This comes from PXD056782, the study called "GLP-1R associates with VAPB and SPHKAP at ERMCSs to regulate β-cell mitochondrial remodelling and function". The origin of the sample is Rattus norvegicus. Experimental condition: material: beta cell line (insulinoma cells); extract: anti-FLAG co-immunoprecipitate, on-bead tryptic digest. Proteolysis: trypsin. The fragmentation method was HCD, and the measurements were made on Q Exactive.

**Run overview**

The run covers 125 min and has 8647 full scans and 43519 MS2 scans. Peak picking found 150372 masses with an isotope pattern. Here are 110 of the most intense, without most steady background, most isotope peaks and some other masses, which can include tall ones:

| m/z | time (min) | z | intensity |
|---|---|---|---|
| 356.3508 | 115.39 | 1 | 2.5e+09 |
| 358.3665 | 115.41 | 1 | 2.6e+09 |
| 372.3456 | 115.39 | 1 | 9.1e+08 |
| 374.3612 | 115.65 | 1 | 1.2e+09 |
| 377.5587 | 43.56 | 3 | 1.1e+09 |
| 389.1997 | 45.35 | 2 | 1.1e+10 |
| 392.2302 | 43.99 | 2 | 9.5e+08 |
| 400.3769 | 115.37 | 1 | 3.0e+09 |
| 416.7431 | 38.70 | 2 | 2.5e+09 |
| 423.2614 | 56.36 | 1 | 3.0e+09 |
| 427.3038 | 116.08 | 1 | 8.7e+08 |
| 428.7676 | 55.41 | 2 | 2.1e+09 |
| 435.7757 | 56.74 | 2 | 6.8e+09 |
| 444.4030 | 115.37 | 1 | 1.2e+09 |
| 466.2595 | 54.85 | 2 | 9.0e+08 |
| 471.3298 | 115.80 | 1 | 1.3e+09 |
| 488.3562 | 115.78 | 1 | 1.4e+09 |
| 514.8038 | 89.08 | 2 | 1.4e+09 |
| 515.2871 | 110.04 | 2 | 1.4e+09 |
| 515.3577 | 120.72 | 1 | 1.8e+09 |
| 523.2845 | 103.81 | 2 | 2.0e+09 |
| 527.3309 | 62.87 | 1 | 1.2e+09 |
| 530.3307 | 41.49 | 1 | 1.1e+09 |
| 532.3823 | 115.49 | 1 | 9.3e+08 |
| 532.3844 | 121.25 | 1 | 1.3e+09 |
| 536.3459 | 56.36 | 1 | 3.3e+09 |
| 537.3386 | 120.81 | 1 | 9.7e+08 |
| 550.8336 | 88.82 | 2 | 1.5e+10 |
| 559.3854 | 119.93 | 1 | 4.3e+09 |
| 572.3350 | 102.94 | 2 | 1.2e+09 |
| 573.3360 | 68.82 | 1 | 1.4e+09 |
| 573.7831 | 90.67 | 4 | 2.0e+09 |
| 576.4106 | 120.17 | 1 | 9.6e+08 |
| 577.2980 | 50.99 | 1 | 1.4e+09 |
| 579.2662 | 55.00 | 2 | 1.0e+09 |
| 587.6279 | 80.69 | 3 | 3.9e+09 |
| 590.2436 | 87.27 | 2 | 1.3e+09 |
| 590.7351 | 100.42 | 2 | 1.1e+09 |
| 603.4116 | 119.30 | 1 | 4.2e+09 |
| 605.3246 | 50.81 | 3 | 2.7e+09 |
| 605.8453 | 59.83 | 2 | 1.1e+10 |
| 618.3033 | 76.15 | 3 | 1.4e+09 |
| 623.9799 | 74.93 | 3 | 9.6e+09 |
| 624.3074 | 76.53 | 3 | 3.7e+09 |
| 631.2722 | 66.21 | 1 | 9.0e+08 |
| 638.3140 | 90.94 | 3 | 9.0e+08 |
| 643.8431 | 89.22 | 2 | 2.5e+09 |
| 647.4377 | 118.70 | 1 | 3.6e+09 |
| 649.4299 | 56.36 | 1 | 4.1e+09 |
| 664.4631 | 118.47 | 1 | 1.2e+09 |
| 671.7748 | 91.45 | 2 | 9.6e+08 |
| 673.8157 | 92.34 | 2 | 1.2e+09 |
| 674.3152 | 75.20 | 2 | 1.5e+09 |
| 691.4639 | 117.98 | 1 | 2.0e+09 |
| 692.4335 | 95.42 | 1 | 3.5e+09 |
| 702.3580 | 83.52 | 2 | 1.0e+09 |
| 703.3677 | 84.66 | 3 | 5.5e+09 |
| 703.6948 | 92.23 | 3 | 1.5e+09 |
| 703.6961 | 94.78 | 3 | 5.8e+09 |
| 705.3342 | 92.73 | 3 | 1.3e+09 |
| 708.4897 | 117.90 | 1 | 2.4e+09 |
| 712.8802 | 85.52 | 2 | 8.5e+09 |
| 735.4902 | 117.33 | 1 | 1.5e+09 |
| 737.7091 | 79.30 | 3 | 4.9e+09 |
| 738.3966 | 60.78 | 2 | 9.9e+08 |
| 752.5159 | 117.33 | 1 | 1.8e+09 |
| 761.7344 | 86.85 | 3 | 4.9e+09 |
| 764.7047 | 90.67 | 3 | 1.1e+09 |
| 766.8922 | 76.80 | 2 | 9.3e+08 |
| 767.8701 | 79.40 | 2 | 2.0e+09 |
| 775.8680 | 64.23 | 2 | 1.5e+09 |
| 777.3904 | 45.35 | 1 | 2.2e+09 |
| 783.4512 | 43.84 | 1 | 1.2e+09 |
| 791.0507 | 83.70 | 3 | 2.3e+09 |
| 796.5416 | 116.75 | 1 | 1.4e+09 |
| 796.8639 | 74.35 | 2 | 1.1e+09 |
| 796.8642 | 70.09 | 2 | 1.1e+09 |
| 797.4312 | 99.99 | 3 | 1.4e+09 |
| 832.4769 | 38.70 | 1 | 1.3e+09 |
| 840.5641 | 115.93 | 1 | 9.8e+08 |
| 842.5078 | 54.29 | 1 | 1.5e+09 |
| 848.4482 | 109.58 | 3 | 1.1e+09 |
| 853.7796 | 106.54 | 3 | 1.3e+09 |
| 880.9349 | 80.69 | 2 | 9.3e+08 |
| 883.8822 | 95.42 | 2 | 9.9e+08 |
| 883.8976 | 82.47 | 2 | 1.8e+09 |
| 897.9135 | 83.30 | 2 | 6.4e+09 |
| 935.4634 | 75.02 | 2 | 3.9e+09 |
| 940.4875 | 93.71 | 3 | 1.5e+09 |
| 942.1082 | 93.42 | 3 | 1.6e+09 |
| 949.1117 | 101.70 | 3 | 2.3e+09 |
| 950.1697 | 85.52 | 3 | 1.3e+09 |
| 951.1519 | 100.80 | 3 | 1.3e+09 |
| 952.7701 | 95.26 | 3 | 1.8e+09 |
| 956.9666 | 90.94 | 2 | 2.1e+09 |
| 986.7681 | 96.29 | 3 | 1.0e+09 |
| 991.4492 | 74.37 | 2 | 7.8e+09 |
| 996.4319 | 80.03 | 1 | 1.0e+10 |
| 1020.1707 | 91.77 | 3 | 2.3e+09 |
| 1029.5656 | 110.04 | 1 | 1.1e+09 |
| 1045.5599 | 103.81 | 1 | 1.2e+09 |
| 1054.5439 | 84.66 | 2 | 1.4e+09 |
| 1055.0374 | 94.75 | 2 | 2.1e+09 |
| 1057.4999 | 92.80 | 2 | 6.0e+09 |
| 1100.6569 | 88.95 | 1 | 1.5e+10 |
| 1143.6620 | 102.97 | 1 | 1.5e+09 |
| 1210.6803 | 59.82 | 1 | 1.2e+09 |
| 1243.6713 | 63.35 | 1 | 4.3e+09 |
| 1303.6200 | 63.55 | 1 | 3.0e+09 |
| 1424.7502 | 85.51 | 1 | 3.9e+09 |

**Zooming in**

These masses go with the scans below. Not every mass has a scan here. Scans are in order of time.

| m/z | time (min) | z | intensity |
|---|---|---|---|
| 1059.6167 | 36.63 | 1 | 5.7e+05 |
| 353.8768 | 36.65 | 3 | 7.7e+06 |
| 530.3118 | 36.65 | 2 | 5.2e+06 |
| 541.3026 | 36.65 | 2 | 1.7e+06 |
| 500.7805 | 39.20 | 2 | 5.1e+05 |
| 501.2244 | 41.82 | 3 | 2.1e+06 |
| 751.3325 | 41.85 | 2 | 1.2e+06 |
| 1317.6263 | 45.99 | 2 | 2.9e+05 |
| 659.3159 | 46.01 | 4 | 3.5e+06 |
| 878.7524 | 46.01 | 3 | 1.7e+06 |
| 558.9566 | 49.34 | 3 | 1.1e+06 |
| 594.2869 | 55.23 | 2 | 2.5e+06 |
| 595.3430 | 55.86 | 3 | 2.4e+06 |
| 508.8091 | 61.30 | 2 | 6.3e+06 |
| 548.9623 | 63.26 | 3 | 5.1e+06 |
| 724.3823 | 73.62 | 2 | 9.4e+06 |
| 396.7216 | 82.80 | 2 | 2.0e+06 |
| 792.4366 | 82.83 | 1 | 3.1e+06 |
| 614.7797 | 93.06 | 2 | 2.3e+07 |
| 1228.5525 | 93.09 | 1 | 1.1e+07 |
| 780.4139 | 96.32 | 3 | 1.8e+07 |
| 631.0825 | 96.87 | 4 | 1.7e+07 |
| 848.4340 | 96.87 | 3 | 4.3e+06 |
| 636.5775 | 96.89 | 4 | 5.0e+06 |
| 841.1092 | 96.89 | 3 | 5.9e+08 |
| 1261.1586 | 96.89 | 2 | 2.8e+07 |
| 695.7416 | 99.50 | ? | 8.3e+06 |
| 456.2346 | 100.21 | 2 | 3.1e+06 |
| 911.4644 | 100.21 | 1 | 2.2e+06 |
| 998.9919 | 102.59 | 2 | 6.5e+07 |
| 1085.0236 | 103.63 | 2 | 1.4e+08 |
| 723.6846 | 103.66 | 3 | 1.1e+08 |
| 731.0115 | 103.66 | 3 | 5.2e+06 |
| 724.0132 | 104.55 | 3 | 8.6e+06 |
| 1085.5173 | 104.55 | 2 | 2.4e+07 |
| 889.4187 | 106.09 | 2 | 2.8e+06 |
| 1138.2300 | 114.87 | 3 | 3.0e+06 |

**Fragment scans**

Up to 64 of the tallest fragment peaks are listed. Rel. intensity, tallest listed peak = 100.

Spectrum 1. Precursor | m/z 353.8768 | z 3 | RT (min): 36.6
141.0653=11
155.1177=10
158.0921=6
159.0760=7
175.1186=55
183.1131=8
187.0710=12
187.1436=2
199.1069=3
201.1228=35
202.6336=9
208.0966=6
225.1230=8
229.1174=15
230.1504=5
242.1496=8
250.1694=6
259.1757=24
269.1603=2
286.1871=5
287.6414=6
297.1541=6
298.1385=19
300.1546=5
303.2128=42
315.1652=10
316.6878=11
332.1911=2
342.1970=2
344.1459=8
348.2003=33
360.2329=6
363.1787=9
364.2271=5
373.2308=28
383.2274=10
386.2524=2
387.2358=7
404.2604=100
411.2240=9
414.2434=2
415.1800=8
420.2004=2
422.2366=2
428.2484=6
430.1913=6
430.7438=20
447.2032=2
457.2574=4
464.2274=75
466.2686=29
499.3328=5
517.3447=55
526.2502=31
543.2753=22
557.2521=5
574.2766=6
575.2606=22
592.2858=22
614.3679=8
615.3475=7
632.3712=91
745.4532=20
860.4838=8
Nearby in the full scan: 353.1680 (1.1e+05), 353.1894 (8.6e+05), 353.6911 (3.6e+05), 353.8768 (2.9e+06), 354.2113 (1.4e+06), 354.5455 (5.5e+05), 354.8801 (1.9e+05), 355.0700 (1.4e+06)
Labelled peaks: 158.0921 y1-NH3 | 159.0760 int AD-CO | 175.1186 y1 | 183.1131 b2-NH3 | 187.0710 int AD | 201.1228 int DI-CO | 202.6336 y3^2+ | 229.1174 int DI | 230.1504 int TK | 250.1694 y4-H2O^2+ | 259.1757 y4^2+ | 286.1871 y2-NH3 | 297.1541 b3-H2O | 298.1385 b3-NH3 | 300.1546 int ADI | 303.2128 y2 | 315.1652 b3 | 316.6878 y5^2+ | 344.1459 int DID | 348.2003 prec-NH3^3+ | 364.2271 y6-H2O^2+ | 373.2308 y6^2+ | 386.2524 y3-H2O | 387.2358 y3-NH3 | 404.2604 y3 | 411.2240 b4-NH3 | 415.1800 int ADID | 428.2484 b4 | 430.7438 y7^2+ | 457.2574 y8-H2O^2+ | 499.3328 y4-H2O | 517.3447 y4 | 526.2502 b5-NH3 | 543.2753 b5 | 615.3475 y5-NH3 | 632.3712 y5 | 745.4532 y6 | 860.4838 y7
Possible peptides:
- KADIDLTKR | 0.99

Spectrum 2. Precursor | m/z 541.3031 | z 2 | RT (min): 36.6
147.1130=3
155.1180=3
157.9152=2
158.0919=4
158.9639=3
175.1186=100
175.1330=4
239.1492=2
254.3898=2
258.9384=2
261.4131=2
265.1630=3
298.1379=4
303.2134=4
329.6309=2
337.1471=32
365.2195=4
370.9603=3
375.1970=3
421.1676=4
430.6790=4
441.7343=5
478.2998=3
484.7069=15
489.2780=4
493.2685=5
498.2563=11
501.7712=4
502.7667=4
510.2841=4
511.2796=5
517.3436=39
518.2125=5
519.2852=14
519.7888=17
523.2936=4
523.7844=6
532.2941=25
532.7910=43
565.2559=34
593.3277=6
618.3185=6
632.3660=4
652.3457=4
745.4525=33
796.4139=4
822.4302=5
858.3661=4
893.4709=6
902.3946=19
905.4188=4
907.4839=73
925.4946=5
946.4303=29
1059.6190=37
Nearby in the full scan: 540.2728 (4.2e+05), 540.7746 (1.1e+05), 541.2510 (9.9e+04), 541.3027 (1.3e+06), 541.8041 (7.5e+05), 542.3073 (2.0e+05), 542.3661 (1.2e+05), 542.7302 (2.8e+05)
Against scan 1, the neutral mass is about 21.98 Da heavier. The peaks in common include scan 1's y1, y2, y4, y5 and y6. Moved by the same mass, divided by the ion's charge: scan 1's b3 to 337.1471, b5 to 565.2559, y7^2+ to 441.7343.
Labelled peaks: 158.0919 y1-NH3 | 175.1186 y1 | 303.2134 y2 | 337.1471 b3 | 441.7343 y7^2+ | 517.3436 y4 | 532.2941 prec-H2O^2+ | 532.7910 prec-NH3^2+ | 565.2559 b5 | 632.3660 y5 | 745.4525 y6 | 907.4839 b8
Possible peptides:
- KADIDLTKR with a sodium ion in place of a proton (+21.982 Da); the site is not settled | 0.90

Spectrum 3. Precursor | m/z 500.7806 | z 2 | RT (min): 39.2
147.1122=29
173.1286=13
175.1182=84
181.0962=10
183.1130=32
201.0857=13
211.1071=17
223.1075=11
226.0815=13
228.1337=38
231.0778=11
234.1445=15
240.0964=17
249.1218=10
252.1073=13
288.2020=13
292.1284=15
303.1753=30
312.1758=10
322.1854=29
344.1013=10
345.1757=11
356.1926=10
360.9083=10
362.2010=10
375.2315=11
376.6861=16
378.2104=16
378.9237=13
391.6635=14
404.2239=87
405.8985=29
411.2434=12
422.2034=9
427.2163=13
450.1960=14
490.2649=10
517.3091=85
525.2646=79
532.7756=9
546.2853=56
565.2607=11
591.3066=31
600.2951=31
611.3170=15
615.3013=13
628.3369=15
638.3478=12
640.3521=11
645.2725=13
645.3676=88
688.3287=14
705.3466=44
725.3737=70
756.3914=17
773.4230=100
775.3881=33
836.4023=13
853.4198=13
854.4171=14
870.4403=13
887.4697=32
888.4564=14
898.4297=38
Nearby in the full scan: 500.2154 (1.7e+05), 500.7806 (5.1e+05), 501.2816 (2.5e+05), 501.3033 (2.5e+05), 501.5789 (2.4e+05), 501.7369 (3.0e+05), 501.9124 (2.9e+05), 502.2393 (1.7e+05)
Labelled peaks: 175.1182 y1 | 211.1071 b2-NH3 | 228.1337 b2 | 303.1753 y2 | 356.1926 b3 | 378.2104 y6-H2O^2+ | 404.2239 y3 | 517.3091 y4 | 628.3369 y5-NH3 | 645.3676 y5 | 756.3914 y6-NH3 | 773.4230 y6 | 870.4403 y7-NH3 | 887.4697 y7
Possible peptides:
- LNQQLTQR | 0.99

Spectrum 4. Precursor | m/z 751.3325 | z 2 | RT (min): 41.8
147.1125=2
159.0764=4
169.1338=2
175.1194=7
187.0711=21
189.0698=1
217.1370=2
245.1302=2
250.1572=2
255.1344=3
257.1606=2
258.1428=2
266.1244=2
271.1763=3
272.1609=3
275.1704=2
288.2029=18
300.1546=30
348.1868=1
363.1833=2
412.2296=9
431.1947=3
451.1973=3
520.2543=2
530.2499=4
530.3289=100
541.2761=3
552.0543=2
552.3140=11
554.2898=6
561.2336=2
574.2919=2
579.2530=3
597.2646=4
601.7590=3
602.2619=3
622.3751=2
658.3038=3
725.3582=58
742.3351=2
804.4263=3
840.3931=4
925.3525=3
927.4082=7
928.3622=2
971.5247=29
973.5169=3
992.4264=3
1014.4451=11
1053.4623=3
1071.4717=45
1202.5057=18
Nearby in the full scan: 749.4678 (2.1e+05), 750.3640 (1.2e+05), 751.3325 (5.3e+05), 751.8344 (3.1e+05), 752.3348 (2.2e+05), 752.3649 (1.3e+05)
Labelled peaks: 147.1125 y1 | 159.0764 a2 | 187.0711 b2 | 189.0698 int MG | 217.1370 int LM-CO | 245.1302 int LM | 257.1606 y2-H2O | 258.1428 y2-NH3 | 266.1244 int HQ | 272.1609 a3 | 275.1704 y2 | 300.1546 b3 | 412.2296 y3 | 431.1947 b4 | 541.2761 y4 | 579.2530 int PSEHQ | 601.7590 y11^2+ | 602.2619 y11^2+ iso1 | 658.3038 y12^2+ | 725.3582 y6 | 742.3351 prec-H2O^2+ | 840.3931 y7 | 927.4082 y8 | 1014.4451 y9 | 1053.4623 y10-H2O | 1071.4717 y10 | 1202.5057 y11
Possible peptides:
- DALMGSSDPSEHQK | 0.99

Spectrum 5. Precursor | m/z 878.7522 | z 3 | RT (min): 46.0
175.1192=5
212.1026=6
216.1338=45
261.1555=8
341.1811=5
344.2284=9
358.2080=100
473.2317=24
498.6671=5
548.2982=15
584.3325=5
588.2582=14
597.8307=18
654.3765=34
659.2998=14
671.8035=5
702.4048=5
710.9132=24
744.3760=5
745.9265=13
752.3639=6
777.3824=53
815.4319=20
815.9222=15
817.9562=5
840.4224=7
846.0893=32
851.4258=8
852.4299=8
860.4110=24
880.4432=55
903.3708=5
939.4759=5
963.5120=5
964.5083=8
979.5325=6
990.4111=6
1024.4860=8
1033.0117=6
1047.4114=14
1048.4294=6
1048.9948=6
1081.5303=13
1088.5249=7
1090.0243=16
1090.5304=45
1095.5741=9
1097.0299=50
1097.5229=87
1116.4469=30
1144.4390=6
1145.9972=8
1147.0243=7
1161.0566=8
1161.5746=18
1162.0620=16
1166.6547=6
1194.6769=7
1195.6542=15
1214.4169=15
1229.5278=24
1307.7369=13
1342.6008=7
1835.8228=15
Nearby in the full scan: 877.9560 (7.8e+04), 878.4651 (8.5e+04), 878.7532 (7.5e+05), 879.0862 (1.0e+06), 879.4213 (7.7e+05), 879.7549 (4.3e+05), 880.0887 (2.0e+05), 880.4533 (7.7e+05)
Labelled peaks: 212.1026 int PN | 216.1338 b2 | 261.1555 y2 | 341.1811 y3-NH3 | 344.2284 b3 | 358.2080 y3 | 473.2317 y4 | 548.2982 b10^2+ | 588.2582 y5 | 597.8307 b11^2+ | 654.3765 b12^2+ | 659.2998 y6 | 671.8035 y13-H3PO4^2+ | 702.4048 b13-NH3^2+ | 710.9132 b13^2+ | 846.0893 prec-H3PO4^3+ | 903.3708 y8 | 939.4759 b18-H3PO4^2+ | 990.4111 y9 | 1047.4114 y10 | 1081.5303 b20^2+ | 1090.0243 b21-H3PO4^2+ | 1095.5741 b10 | 1097.0299 y21-H3PO4^2+ | 1097.5229 y21-H3PO4^2+ iso1 | 1116.4469 y11-H3PO4 | 1145.9972 y21^2+ | 1161.0566 y22-H3PO4^2+ | 1166.6547 a11 | 1194.6769 b11 | 1214.4169 y11 | 1229.5278 y12-H3PO4 | 1307.7369 b12 | 1342.6008 y13-H3PO4
Possible peptides:
- SKKPARPNSEVLLS[Phospho]GSEDADDPNK | 0.85
- SKKPARPNSEVLLSGS[Phospho]EDADDPNK | 0.10

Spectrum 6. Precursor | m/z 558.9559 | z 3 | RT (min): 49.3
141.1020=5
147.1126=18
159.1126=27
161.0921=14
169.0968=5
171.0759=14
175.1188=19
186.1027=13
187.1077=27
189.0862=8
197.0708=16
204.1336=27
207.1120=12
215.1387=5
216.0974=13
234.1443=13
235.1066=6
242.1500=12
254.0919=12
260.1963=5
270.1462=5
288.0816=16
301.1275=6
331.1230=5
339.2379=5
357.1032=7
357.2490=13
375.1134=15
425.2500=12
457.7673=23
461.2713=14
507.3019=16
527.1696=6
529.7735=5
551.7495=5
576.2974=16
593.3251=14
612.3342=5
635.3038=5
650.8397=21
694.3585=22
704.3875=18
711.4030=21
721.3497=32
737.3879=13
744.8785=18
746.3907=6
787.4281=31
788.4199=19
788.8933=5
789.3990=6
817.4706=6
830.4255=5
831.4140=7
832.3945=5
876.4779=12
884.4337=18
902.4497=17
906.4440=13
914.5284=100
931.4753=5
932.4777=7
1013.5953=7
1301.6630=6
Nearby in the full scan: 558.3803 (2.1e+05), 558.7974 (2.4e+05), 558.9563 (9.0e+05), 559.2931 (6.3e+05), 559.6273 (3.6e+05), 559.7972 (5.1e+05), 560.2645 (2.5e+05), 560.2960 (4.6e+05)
Labelled peaks: 147.1126 y1 | 159.1126 a2 | 161.0921 int ST-CO | 169.0968 b2-H2O | 171.0759 int ST-H2O | 187.1077 b2 | 189.0862 int ST | 204.1336 y2 | 270.1462 b3-H2O | 288.0816 int N[Deamidated]GD | 339.2379 int PLK | 375.1134 int SN[Deamidated]GD | 457.7673 y9^2+ | 461.2713 y5 | 507.3019 y10^2+ | 576.2974 y6 | 593.3251 y12^2+ | 612.3342 int PLKDGT | 650.8397 y13^2+ | 694.3585 y14^2+ | 704.3875 y7 | 744.8785 y15^2+ | 817.4706 y8 | 914.5284 y9 | 1013.5953 y10
Possible peptides:
- VSTSN[Deamidated]GDVPLKDGTVGK | 0.98

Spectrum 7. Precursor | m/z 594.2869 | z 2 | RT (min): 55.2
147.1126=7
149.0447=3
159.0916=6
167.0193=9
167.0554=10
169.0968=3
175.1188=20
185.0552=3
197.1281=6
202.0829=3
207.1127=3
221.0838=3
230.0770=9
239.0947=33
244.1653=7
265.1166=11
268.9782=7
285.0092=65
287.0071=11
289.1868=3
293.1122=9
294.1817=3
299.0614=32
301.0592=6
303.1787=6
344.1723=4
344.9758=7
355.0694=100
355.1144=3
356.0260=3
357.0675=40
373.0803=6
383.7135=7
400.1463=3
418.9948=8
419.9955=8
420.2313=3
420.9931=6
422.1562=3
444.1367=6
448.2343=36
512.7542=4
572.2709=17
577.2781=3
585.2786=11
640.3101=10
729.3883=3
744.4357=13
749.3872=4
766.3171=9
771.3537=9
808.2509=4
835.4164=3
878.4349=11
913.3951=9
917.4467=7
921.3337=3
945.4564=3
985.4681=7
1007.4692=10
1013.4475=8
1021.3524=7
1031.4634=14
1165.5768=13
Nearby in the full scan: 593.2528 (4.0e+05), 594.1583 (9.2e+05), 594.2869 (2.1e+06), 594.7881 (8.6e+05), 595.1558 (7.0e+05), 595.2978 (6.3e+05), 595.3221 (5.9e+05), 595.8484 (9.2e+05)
Labelled peaks: 175.1188 y1 | 265.1166 a2 | 293.1122 b2 | 303.1787 y3 | 444.1367 b3 | 448.2343 y8^2+ | 512.7542 y9^2+ | 585.2786 prec-H2O^2+ | 744.4357 y7 | 878.4349 y8-NH3 | 1007.4692 y9-NH3 | 1013.4475 b9
Possible peptides:
- YEELQVTAGR with a sodium ion in place of a proton (+21.982 Da) (unlocalised) | 0.90

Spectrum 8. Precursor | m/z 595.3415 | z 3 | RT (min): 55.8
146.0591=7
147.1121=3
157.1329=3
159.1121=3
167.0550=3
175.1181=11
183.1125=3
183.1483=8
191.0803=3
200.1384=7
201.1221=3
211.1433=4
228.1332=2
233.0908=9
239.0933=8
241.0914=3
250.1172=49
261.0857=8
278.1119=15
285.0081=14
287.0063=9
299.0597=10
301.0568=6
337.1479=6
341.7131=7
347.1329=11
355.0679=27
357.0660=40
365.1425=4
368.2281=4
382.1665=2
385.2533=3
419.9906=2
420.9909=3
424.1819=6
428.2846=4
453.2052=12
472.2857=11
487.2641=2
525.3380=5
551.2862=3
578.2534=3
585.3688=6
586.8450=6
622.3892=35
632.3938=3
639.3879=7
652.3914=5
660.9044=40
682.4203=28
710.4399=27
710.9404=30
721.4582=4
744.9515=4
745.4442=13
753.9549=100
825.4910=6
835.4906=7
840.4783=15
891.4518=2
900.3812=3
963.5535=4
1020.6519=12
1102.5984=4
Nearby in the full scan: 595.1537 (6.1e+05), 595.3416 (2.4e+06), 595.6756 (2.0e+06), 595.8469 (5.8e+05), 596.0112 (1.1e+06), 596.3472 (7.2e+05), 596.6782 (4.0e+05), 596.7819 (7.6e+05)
Labelled peaks: 175.1181 y1 | 183.1125 int LS-H2O | 183.1483 int PL-CO | 201.1221 int LS | 211.1433 int PL | 228.1332 y4-NH3^2+ | 250.1172 a2 | 261.0857 b2-NH3 | 278.1119 b2 | 337.1479 a3 | 341.7131 y6^2+ | 347.1329 b3-H2O | 365.1425 b3 | 368.2281 y3-NH3 | 385.2533 y3 | 472.2857 y4 | 585.3688 y5 | 632.3938 y11^2+ | 652.3914 y12-NH3^2+ | 660.9044 y12^2+ | 682.4203 y6 | 710.4399 y13^2+ | 710.9404 y13^2+ iso1 | 744.9515 y14-H2O^2+ | 745.4442 y14-NH3^2+ | 753.9549 y14^2+ | 835.4906 y15^2+ | 1020.6519 y9 | 1102.5984 b10
Possible peptides:
- NYSVGSRPLKPLSPLR | 0.99

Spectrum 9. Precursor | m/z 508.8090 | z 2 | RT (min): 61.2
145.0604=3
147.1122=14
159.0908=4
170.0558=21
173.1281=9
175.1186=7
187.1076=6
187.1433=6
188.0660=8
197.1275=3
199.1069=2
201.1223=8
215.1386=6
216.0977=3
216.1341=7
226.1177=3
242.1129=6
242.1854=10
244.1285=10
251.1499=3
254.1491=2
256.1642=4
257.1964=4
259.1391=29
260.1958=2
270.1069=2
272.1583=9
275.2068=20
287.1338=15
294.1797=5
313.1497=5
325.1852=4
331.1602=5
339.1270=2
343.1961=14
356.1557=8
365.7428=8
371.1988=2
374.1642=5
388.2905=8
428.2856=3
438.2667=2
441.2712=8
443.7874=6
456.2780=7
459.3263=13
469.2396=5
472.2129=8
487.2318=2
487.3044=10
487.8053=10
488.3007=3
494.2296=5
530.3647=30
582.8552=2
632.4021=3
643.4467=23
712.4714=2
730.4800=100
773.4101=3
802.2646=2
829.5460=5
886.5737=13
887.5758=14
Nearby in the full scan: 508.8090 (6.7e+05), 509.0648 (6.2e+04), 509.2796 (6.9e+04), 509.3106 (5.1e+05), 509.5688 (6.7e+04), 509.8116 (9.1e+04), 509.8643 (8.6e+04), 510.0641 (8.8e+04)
Labelled peaks: 147.1122 y1 | 254.1491 b3-H2O | 257.1964 y2-H2O | 272.1583 b3 | 275.2068 y2 | 459.3263 y4 | 469.2396 b5-H2O | 530.3647 y5
Possible peptides:
- GLTSQALAKK | 0.70
- something unlisted | 0.30

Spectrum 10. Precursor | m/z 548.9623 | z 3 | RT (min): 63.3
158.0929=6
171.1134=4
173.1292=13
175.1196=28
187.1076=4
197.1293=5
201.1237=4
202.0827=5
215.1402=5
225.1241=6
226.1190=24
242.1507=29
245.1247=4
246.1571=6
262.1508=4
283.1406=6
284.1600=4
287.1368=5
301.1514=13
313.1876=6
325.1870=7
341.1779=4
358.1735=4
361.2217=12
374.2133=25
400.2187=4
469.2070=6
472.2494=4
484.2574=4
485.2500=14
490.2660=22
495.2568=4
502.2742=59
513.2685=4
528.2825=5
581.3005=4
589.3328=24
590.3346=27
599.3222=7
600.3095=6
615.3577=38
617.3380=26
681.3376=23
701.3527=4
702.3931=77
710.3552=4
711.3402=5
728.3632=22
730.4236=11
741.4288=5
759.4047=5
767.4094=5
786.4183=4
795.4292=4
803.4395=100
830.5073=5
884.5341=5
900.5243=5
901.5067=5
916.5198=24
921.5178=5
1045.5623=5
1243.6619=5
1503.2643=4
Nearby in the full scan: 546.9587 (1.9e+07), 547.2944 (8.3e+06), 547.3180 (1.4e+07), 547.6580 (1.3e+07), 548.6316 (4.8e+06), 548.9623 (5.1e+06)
Labelled peaks: 158.0929 y1-NH3 | 173.1292 int SL-CO | 175.1196 y1 | 197.1293 int IT-H2O | 201.1237 int SL | 215.1402 int IT | 225.1241 b2-NH3 | 242.1507 b2 | 246.1571 y2 | 287.1368 int QAS | 313.1876 b3 | 358.1735 int ASQA | 374.2133 y3 | 400.2187 b4 | 485.2500 y4-NH3 | 502.2742 y4 | 528.2825 b5 | 581.3005 b6-H2O | 599.3222 b6 | 615.3577 y5 | 702.3931 y6 | 710.3552 b7-H2O | 711.3402 b7-NH3 | 728.3632 b7 | 786.4183 y7-NH3 | 803.4395 y7 | 916.5198 y8 | 1045.5623 y9
Possible peptides:
- LQASQAEITSLQQAR isolated at M+1 | 0.99

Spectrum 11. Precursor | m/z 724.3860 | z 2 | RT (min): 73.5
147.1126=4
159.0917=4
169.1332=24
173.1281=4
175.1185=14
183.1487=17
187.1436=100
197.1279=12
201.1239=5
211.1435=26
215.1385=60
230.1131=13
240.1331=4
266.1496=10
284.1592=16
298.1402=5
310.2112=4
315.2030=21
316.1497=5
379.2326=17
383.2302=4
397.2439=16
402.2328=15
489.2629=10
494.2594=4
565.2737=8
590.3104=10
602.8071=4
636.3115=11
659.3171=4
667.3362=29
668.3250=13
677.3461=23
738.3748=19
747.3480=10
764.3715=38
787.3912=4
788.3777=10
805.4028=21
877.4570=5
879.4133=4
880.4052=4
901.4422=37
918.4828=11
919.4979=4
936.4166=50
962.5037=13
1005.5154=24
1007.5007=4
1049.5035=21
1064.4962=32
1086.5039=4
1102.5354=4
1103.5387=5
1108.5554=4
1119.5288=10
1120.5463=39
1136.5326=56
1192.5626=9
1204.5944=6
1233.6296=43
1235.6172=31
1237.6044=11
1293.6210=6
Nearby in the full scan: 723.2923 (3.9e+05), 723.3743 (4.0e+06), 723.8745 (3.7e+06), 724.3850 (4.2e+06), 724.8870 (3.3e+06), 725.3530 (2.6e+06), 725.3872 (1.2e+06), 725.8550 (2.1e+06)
Labelled peaks: 147.1126 y1 | 187.1436 a2 | 197.1279 b2-H2O | 201.1239 y2-NH3 | 215.1385 b2 | 298.1402 int LDS-H2O | 310.2112 b3-H2O | 315.2030 y3 | 316.1497 int LDS | 402.2328 y4 | 489.2629 y5 | 494.2594 y10-H2O^2+ | 590.3104 y6 | 677.3461 y7 | 787.3912 y8-H2O | 788.3777 y8-NH3 | 805.4028 y8 | 918.4828 y9 | 1005.5154 y10 | 1102.5354 y11-H2O | 1103.5387 y11-H2O iso1 | 1120.5463 y11 | 1233.6296 y12
Possible peptides:
- TLLDSLQSTSSPAK | 0.99
Further peaks fit a co-eluting peptide: GVTQYYAYVTER (2+, m/z 725.35): 175.1185 y1 | 667.3362 y5 | 738.3748 y6 | 901.4422 y7 | 1064.4962 y8 | 1192.5626 y9

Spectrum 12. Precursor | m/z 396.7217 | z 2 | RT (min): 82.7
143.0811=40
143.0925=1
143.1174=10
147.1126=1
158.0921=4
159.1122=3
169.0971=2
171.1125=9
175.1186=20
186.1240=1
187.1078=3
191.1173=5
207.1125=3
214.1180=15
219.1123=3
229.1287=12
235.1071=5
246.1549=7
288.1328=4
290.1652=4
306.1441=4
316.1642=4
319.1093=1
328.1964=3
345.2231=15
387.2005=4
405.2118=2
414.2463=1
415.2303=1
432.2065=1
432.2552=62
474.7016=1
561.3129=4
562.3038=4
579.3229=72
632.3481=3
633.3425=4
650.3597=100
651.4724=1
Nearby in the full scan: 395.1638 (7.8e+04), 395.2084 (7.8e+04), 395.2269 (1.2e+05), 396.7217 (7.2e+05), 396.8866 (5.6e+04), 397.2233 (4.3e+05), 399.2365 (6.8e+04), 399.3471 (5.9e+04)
Labelled peaks: 143.0811 b1 | 143.1174 int VA-CO | 158.0921 y1-NH3 | 159.1122 int SV-CO | 169.0971 int SV-H2O | 171.1125 int VA | 175.1186 y1 | 186.1240 a2 | 187.1078 int SV | 191.1173 int AF-CO | 207.1125 int FS-CO | 214.1180 b2 | 219.1123 int AF | 229.1287 y2-NH3 | 235.1071 int FS | 246.1549 y2 | 288.1328 int AFS-H2O | 290.1652 y5^2+ | 306.1441 int AFS | 328.1964 y3-NH3 | 345.2231 y3 | 405.2118 int AFSV | 414.2463 y4-H2O | 415.2303 y4-NH3 | 432.2552 y4 | 561.3129 y5-H2O | 579.3229 y5 | 632.3481 y6-H2O | 650.3597 y6
Possible peptides:
- [Carbamyl]-VAFSVAR | 0.85
- something unlisted | 0.15

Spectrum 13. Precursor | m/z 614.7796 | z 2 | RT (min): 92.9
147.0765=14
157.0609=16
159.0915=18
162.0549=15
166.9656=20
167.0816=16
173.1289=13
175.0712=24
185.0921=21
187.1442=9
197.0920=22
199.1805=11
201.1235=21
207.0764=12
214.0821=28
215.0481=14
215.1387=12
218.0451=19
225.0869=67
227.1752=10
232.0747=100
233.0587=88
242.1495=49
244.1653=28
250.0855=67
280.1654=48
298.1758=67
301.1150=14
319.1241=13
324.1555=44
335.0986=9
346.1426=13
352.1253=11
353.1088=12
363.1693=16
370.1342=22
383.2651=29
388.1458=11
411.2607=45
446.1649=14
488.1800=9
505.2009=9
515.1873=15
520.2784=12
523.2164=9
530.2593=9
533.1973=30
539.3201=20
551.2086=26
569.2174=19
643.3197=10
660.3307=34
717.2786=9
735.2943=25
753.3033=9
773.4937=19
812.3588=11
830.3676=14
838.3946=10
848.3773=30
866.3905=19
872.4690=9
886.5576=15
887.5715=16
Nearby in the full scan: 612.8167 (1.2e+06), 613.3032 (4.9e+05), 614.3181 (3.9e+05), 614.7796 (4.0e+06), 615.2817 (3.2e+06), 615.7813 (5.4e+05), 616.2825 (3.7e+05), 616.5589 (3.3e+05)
Labelled peaks: 147.0765 a2 | 157.0609 b2-H2O | 175.0712 b2 | 214.0821 b3-H2O | 232.0747 y2-H2O | 233.0587 y2-NH3 | 250.0855 y2 | 280.1654 int PSL-H2O | 298.1758 int PSL | 301.1150 b4-H2O | 319.1241 b4 | 346.1426 y3-NH3 | 363.1693 y3 | 388.1458 b5-H2O | 411.2607 int PSLL | 539.3201 int PSLLQ | 551.2086 b6-H2O | 569.2174 b6 | 660.3307 y6 | 735.2943 b8-H2O | 753.3033 b8 | 838.3946 a9 | 848.3773 b9-H2O | 866.3905 b9
Possible peptides:
- SSGSSYPSLLQC | 0.99

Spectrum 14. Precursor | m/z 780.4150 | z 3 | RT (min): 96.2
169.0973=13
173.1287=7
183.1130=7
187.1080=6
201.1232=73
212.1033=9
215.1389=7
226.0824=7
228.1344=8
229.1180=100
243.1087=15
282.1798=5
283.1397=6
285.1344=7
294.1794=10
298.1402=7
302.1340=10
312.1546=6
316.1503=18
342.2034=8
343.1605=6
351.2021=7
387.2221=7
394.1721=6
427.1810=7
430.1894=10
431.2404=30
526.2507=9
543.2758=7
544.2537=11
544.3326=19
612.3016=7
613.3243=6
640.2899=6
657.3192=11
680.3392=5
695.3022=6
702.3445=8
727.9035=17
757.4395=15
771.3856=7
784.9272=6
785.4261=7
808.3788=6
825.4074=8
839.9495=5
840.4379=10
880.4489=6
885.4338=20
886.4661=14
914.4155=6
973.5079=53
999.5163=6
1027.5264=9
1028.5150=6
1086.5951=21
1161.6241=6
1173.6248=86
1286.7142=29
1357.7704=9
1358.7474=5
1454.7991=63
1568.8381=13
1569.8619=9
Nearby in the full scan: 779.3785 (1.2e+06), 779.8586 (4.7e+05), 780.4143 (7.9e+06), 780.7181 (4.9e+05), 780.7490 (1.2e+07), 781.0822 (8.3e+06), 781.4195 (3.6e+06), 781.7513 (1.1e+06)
Labelled peaks: 169.0973 int PA | 201.1232 a2 | 212.1033 int NP | 228.1344 int VQ | 229.1180 b2 | 243.1087 int QN | 282.1798 int PAI | 283.1397 int NPA | 285.1344 int HF | 294.1794 y2 | 298.1402 int LSD-H2O | 302.1340 int SDV | 316.1503 int LSD | 342.2034 b3 | 343.1605 int DVQ | 431.2404 y3 | 526.2507 b5-H2O | 544.2537 b5 | 544.3326 y4 | 727.9035 y13^2+ | 757.4395 y6 | 771.3856 b7 | 784.9272 y14^2+ | 785.4261 y14^2+ iso1 | 839.9495 y15-H2O^2+ | 840.4379 y15-NH3^2+ | 885.4338 b8 | 886.4661 y7 | 973.5079 y8 | 999.5163 y18^2+ | 1086.5951 y9 | 1173.6248 y10 | 1286.7142 y11 | 1357.7704 y12 | 1454.7991 y13 | 1568.8381 y14
Possible peptides:
- VELSDVQNPAISISENVLHFK | 0.99

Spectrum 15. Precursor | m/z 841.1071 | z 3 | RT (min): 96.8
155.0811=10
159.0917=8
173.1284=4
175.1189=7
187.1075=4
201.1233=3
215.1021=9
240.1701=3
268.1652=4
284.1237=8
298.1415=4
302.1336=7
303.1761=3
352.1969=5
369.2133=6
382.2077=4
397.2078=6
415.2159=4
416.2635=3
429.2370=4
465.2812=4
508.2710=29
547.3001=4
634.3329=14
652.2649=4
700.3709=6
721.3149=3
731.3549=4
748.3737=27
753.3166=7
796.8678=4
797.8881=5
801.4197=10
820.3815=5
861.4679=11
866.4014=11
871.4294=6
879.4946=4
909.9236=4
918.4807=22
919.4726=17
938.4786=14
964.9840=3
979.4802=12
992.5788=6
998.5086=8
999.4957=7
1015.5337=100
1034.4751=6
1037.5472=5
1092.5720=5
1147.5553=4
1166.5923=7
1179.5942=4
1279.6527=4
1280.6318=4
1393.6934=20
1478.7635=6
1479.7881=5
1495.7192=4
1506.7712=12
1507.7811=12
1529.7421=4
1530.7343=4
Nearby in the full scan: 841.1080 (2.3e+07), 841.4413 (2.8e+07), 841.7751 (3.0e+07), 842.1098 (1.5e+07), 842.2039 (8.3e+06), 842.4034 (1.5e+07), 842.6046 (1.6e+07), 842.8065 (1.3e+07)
Labelled peaks: 155.0811 int PG | 173.1284 int SI-CO | 175.1189 y1 | 187.1075 a2 | 201.1233 int SI | 215.1021 b2 | 268.1652 int LPG | 284.1237 b3-H2O | 302.1336 b3 | 303.1761 y2 | 352.1969 int LTH | 382.2077 int NLPG | 397.2078 b4-H2O | 415.2159 b4 | 416.2635 y3 | 429.2370 int DSIL | 465.2812 int LLTH | 508.2710 y9^2+ | 547.3001 y4 | 634.3329 y5 | 731.3549 y6-NH3 | 748.3737 y6 | 861.4679 y7 | 879.4946 b8 | 918.4807 y8 | 992.5788 b9 | 998.5086 y9-NH3 | 1015.5337 y9 | 1279.6527 b12 | 1393.6934 b13 | 1506.7712 b14 | 1507.7811 b14 iso1 | 1529.7421 y14 | 1530.7343 y14 iso1
Possible peptides:
- VDSILLTHIGDDNLPGINSMLQR | 0.99

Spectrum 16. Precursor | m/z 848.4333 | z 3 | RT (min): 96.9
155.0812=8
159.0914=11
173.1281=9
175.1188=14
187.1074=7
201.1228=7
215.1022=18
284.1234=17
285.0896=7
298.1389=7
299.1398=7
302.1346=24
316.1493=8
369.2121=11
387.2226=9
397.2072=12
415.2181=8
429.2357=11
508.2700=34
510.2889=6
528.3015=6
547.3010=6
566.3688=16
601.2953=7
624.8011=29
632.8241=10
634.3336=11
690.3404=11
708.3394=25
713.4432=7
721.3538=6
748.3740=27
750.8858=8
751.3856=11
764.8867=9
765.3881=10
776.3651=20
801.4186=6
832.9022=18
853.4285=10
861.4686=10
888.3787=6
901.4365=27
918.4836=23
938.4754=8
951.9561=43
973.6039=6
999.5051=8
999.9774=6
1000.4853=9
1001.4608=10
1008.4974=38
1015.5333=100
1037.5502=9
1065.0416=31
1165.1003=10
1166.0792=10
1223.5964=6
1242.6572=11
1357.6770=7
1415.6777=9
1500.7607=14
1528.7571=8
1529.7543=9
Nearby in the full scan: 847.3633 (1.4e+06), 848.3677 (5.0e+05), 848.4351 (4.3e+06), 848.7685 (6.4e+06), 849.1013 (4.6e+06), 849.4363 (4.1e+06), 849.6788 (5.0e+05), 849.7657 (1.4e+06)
Against scan 15, this peptide measures about 21.98 Da heavier. Shared peaks include that scan's y1, y4, y5, y6, y7, y8, y9 and y9^2+. Moved by the same mass: that scan's b13 to 1415.6777, b14 to 1528.7571.
Labelled peaks: 155.0812 int PG | 173.1281 int SI-CO | 175.1188 y1 | 187.1074 a2 | 201.1228 int SI | 215.1022 b2 | 284.1234 b3-H2O | 298.1389 int DSI-H2O | 302.1346 b3 | 316.1493 int DSI | 387.2226 a4 | 397.2072 b4-H2O | 415.2181 b4 | 429.2357 int DSIL | 508.2700 y9^2+ | 510.2889 b5-H2O | 528.3015 b5 | 547.3010 y4 | 634.3336 y5 | 690.3404 y12^2+ | 708.3394 b13^2+ | 748.3740 y6 | 764.8867 b14^2+ | 765.3881 b14^2+ iso1 | 776.3651 y14^2+ | 832.9022 y15^2+ | 861.4686 y7 | 901.4365 y16^2+ | 918.4836 y8 | 951.9561 y17^2+ | 999.9774 y18-NH3^2+ | 1000.4853 y18-NH3^2+ iso1 | 1008.4974 y18^2+ | 1015.5333 y9 | 1065.0416 y19^2+ | 1165.1003 y21^2+ | 1242.6572 y11 | 1415.6777 b13 | 1500.7607 a14 | 1528.7571 b14 | 1529.7543 b14 iso1
Possible peptides:
- VDSILLTHIGDDNLPGINSMLQR plus a sodium ion in place of a proton (+21.982 Da), site not determined | 0.90

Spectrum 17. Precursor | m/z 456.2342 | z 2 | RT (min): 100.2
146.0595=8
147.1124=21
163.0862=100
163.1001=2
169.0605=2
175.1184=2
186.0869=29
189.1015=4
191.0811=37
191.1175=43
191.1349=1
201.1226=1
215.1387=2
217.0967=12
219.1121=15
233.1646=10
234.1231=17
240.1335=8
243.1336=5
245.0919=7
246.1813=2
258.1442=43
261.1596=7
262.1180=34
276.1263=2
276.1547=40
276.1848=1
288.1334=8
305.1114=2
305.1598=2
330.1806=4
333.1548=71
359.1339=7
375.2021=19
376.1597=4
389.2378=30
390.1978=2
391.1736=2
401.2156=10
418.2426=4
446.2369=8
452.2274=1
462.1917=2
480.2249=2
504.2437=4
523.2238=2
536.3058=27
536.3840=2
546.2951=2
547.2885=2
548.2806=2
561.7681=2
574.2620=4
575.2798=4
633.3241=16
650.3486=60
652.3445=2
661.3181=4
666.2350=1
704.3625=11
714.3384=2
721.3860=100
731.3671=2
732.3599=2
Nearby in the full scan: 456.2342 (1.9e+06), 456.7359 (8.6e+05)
Labelled peaks: 147.1124 y1 | 163.0862 a1 | 186.0869 int AN | 191.0811 b1 | 215.1387 int IE-CO | 233.1646 int FI-CO | 234.1231 a2 | 243.1336 int IE | 258.1442 y2-H2O | 261.1596 int FI | 262.1180 b2 | 276.1547 y2 | 333.1548 int ANF | 359.1339 b3-NH3 | 375.2021 int NFI | 376.1597 b3 | 389.2378 y3 | 446.2369 int ANFI | 504.2437 int NFIE | 523.2238 b4 | 536.3058 y4 | 633.3241 y5-NH3 | 650.3486 y5 | 704.3625 y6-NH3 | 721.3860 y6
Possible peptides:
- [Carbamyl]-FANFIEK | 0.85
- something unlisted | 0.15

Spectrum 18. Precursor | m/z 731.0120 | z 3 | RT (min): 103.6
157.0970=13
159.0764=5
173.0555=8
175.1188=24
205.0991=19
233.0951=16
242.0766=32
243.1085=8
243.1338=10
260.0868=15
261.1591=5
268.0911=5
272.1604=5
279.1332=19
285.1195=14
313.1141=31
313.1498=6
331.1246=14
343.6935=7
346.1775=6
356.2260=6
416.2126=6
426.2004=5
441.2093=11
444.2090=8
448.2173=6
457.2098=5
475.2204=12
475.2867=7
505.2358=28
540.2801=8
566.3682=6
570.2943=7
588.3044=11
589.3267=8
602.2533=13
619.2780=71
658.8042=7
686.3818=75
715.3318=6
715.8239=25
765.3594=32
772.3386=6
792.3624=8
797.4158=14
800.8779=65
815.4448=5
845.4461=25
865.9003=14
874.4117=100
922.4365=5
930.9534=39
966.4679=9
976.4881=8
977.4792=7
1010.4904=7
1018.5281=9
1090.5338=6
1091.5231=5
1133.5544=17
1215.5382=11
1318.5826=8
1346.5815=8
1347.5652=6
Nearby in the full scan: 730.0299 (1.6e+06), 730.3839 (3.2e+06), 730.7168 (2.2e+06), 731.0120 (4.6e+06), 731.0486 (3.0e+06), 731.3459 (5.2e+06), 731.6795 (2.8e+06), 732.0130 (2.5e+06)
Labelled peaks: none made
Possible peptides: no confident match

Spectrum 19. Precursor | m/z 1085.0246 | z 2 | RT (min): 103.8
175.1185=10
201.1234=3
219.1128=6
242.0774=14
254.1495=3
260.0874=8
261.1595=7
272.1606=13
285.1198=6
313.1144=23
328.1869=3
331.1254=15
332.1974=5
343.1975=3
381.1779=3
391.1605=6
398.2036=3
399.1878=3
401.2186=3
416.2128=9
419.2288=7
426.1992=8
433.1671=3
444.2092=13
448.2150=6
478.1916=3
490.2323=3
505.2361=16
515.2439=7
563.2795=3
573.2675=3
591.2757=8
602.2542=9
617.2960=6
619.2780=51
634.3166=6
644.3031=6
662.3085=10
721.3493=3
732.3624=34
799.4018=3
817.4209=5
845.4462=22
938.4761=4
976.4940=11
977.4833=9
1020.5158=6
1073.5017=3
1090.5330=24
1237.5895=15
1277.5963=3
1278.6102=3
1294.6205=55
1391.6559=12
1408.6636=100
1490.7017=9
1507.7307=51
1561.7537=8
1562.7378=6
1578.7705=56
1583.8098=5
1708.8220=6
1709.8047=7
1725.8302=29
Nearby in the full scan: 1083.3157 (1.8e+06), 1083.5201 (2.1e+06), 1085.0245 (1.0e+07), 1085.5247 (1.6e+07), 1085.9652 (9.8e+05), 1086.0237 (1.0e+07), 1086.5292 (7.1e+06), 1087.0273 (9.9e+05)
Labelled peaks: 175.1185 y1 | 219.1128 int FA | 242.0774 b3-H2O | 254.1495 int SAL-H2O | 260.0874 b3 | 261.1595 int LF | 272.1606 int SAL | 313.1144 b4-H2O | 331.1254 b4 | 332.1974 int ALF | 416.2128 a5 | 419.2288 int SALF | 426.1992 b5-H2O | 444.2092 b5 | 448.2150 y4 | 505.2361 y5 | 563.2795 a6 | 573.2675 b6-H2O | 591.2757 b6 | 602.2542 y6-NH3 | 619.2780 y6 | 634.3166 a7 | 644.3031 b7-H2O | 662.3085 b7 | 732.3624 y7 | 845.4462 y8 | 976.4940 y9 | 1073.5017 y10-NH3 | 1090.5330 y10 | 1237.5895 y11 | 1277.5963 y12-NH3 | 1278.6102 y12-NH3 iso1 | 1294.6205 y12 | 1408.6636 y13 | 1490.7017 y14-NH3 | 1507.7307 y14 | 1561.7537 y15-NH3 | 1578.7705 y15 | 1708.8220 y16-NH3 | 1725.8302 y16
Possible peptides:
- GDSALFAVNGFNMLINGGSER | 0.99

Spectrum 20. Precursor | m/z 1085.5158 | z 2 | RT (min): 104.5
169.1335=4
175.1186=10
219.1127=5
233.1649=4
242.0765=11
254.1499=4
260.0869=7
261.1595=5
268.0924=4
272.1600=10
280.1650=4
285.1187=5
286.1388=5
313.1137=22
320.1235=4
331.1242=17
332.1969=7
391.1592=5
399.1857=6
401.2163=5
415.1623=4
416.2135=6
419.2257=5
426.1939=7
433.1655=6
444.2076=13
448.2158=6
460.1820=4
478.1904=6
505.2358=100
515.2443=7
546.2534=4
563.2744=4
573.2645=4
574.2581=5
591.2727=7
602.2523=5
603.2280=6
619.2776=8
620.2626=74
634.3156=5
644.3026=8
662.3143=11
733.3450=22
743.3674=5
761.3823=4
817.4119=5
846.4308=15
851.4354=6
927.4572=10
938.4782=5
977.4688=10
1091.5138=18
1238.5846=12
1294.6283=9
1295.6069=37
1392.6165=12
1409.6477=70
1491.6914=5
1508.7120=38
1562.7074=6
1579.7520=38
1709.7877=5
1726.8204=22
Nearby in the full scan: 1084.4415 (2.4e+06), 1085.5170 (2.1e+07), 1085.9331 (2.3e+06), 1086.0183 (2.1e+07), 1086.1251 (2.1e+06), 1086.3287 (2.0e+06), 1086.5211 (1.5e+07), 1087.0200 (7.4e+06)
Against scan 19, this peptide measures about 0.98 Da heavier. Recurring here: scan 19's b3, b4, b5, b6, b7, y1, y4 and y5. Shifted by that mass: scan 19's y6 to 620.2626, y7 to 733.3450, y8 to 846.4308, y9 to 977.4688, y10 to 1091.5138.
Labelled peaks: 175.1186 y1 | 219.1127 int FA | 233.1649 int LF-CO | 242.0765 b3-H2O | 254.1499 int SAL-H2O | 260.0869 b3 | 261.1595 int LF | 272.1600 int SAL | 286.1388 int IN[Deamidated]G | 313.1137 b4-H2O | 331.1242 b4 | 332.1969 int ALF | 416.2135 a5 | 419.2257 int SALF | 426.1939 b5-H2O | 444.2076 b5 | 448.2158 y4 | 505.2358 y5 | 573.2645 b6-H2O | 591.2727 b6 | 602.2523 y6-H2O | 620.2626 y6 | 634.3156 a7 | 644.3026 b7-H2O | 662.3143 b7 | 733.3450 y7 | 743.3674 b8-H2O | 761.3823 b8 | 846.4308 y8 | 977.4688 y9 | 1091.5138 y10 | 1238.5846 y11 | 1295.6069 y12 | 1392.6165 y13-NH3 | 1409.6477 y13 | 1491.6914 y14-NH3 | 1508.7120 y14 | 1579.7520 y15 | 1709.7877 y16-NH3 | 1726.8204 y16
Possible peptides:
- GDSALFAVNGFNMLIN[Deamidated]GGSER | 0.99

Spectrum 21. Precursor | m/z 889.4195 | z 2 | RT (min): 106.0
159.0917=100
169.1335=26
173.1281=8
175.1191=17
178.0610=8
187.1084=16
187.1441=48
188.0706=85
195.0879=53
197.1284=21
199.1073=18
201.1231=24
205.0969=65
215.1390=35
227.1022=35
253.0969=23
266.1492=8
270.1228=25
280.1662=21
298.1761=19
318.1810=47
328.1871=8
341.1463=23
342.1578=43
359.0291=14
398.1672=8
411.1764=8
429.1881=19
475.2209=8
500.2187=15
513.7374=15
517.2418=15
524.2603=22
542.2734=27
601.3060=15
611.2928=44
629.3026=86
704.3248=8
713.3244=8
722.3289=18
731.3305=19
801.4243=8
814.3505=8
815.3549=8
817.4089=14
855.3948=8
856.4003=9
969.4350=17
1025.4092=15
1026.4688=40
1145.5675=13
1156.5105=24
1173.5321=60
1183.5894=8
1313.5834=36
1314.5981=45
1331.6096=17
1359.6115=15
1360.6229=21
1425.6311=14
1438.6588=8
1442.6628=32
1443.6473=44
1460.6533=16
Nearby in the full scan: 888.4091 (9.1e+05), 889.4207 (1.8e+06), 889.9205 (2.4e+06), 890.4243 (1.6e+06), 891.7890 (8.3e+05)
Labelled peaks: 159.0917 imm(W) | 173.1281 int SL-CO | 187.1441 int TI-CO | 195.0879 b2 | 197.1284 int TI-H2O | 199.1073 int PE-CO | 201.1231 int SL | 205.0969 y1 | 215.1390 int TI | 227.1022 int PE | 280.1662 int LSP-H2O | 298.1761 int LSP | 318.1810 y2 | 341.1463 int PEN | 342.1578 b3 | 398.1672 int PENG | 411.1764 b4-H2O | 429.1881 b4 | 513.7374 b10^2+ | 524.2603 b5-H2O | 542.2734 b5 | 601.3060 a6 | 611.2928 b6-H2O | 629.3026 b6 | 722.3289 b13-NH3^2+ | 855.3948 b8 | 969.4350 b9 | 1026.4688 b10 | 1156.5105 b11-NH3 | 1173.5321 b11 | 1331.6096 a12 | 1359.6115 b12 | 1360.6229 b12 iso1 | 1442.6628 b13-H2O | 1443.6473 b13-NH3 | 1460.6533 b13
Possible peptides:
- GHFSLSPENGFWTIW | 0.99

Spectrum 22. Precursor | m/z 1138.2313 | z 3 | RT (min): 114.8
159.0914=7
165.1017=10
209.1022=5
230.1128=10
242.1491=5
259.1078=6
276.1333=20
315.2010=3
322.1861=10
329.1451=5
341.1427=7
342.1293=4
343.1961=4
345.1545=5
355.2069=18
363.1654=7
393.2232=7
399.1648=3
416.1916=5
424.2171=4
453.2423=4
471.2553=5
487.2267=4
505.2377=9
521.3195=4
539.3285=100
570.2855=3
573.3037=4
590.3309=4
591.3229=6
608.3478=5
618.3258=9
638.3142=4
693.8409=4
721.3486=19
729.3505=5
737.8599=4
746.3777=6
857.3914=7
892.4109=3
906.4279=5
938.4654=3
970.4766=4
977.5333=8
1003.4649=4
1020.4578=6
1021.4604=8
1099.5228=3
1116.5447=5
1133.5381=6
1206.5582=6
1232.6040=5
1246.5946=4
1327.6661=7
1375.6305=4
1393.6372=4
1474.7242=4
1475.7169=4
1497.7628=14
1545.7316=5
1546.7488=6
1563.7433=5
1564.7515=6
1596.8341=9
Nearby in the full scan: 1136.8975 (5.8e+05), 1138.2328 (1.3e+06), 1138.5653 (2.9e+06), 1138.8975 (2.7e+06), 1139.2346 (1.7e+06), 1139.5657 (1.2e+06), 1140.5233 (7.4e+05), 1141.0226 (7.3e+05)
Labelled peaks: 209.1022 int HA | 230.1128 int SAA | 242.1491 int LQ | 259.1078 b2-NH3 | 276.1333 b2 | 322.1861 int AIH | 329.1451 int QEA | 343.1961 int SAAI | 345.1545 b3-H2O | 355.2069 y3 | 363.1654 b3 | 393.2232 int AIHA | 416.1916 b4-H2O | 487.2267 b5-H2O | 505.2377 b5 | 539.3285 y5 | 590.3309 a6 | 618.3258 b6 | 729.3505 b8-NH3 | 746.3777 b8 | 1099.5228 b11-NH3 | 1375.6305 y12-H2O | 1393.6372 y12 | 1474.7242 b15 | 1475.7169 b15 iso1 | 1545.7316 y14-H2O | 1563.7433 y14 | 1564.7515 y14 iso1
Possible peptides:
- FQSAAIGALQEASEAYLVGLFEDTNLC[Dioxidation]AIHAK | 0.35
- something unlisted | 0.65

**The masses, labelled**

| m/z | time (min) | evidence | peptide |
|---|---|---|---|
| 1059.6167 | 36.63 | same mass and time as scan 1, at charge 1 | KADIDLTKR |
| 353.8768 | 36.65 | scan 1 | KADIDLTKR |
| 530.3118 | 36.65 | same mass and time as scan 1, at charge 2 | KADIDLTKR |
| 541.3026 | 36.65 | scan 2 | KADIDLTKR, carrying a sodium ion in place of a proton (+21.982 Da) at an undetermined site |
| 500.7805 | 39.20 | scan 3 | LNQQLTQR |
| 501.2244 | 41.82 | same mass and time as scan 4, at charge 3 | DALMGSSDPSEHQK |
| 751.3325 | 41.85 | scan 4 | DALMGSSDPSEHQK |
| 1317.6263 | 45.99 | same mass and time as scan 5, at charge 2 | SKKPARPNSEVLLS[Phospho]GSEDADDPNK (site uncertain) |
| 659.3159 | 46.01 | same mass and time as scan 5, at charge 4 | SKKPARPNSEVLLS[Phospho]GSEDADDPNK (site uncertain) |
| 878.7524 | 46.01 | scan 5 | SKKPARPNSEVLLS[Phospho]GSEDADDPNK (site uncertain) |
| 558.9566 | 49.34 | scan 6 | VSTSN[Deamidated]GDVPLKDGTVGK |
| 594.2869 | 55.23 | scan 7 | YEELQVTAGR + a sodium ion in place of a proton (+21.982 Da) (site open) |
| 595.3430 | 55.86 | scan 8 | NYSVGSRPLKPLSPLR |
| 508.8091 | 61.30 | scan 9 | GLTSQALAKK (uncertain) |
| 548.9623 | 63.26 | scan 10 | LQASQAEITSLQQAR isolated at M+1 |
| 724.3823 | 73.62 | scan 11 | TLLDSLQSTSSPAK |
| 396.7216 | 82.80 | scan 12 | [Carbamyl]-VAFSVAR |
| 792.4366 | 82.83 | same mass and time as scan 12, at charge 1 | [Carbamyl]-VAFSVAR |
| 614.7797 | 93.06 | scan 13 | SSGSSYPSLLQC |
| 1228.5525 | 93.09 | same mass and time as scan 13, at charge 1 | SSGSSYPSLLQC |
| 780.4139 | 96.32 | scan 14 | VELSDVQNPAISISENVLHFK |
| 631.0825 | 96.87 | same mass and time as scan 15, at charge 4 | VDSILLTHIGDDNLPGINSMLQR |
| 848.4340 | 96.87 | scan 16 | VDSILLTHIGDDNLPGINSMLQR + a sodium ion in place of a proton (+21.982 Da) (site open) |
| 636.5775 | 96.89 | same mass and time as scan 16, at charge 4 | VDSILLTHIGDDNLPGINSMLQR with a sodium ion in place of a proton (+21.982 Da); the site is not settled |
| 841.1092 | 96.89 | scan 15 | VDSILLTHIGDDNLPGINSMLQR |
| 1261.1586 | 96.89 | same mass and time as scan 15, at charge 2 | VDSILLTHIGDDNLPGINSMLQR |
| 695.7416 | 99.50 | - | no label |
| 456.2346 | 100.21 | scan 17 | [Carbamyl]-FANFIEK |
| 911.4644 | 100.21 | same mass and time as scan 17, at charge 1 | [Carbamyl]-FANFIEK |
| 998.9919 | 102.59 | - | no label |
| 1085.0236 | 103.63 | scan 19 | GDSALFAVNGFNMLINGGSER |
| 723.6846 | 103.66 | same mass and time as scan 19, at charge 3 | GDSALFAVNGFNMLINGGSER |
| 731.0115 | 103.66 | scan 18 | no label |
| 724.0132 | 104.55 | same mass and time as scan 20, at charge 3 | GDSALFAVNGFNMLIN[Deamidated]GGSER |
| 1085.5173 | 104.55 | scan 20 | GDSALFAVNGFNMLIN[Deamidated]GGSER |
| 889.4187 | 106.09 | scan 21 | GHFSLSPENGFWTIW |
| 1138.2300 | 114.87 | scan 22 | FQSAAIGALQEASEAYLVGLFEDTNLC[Dioxidation]AIHAK (only a guess) |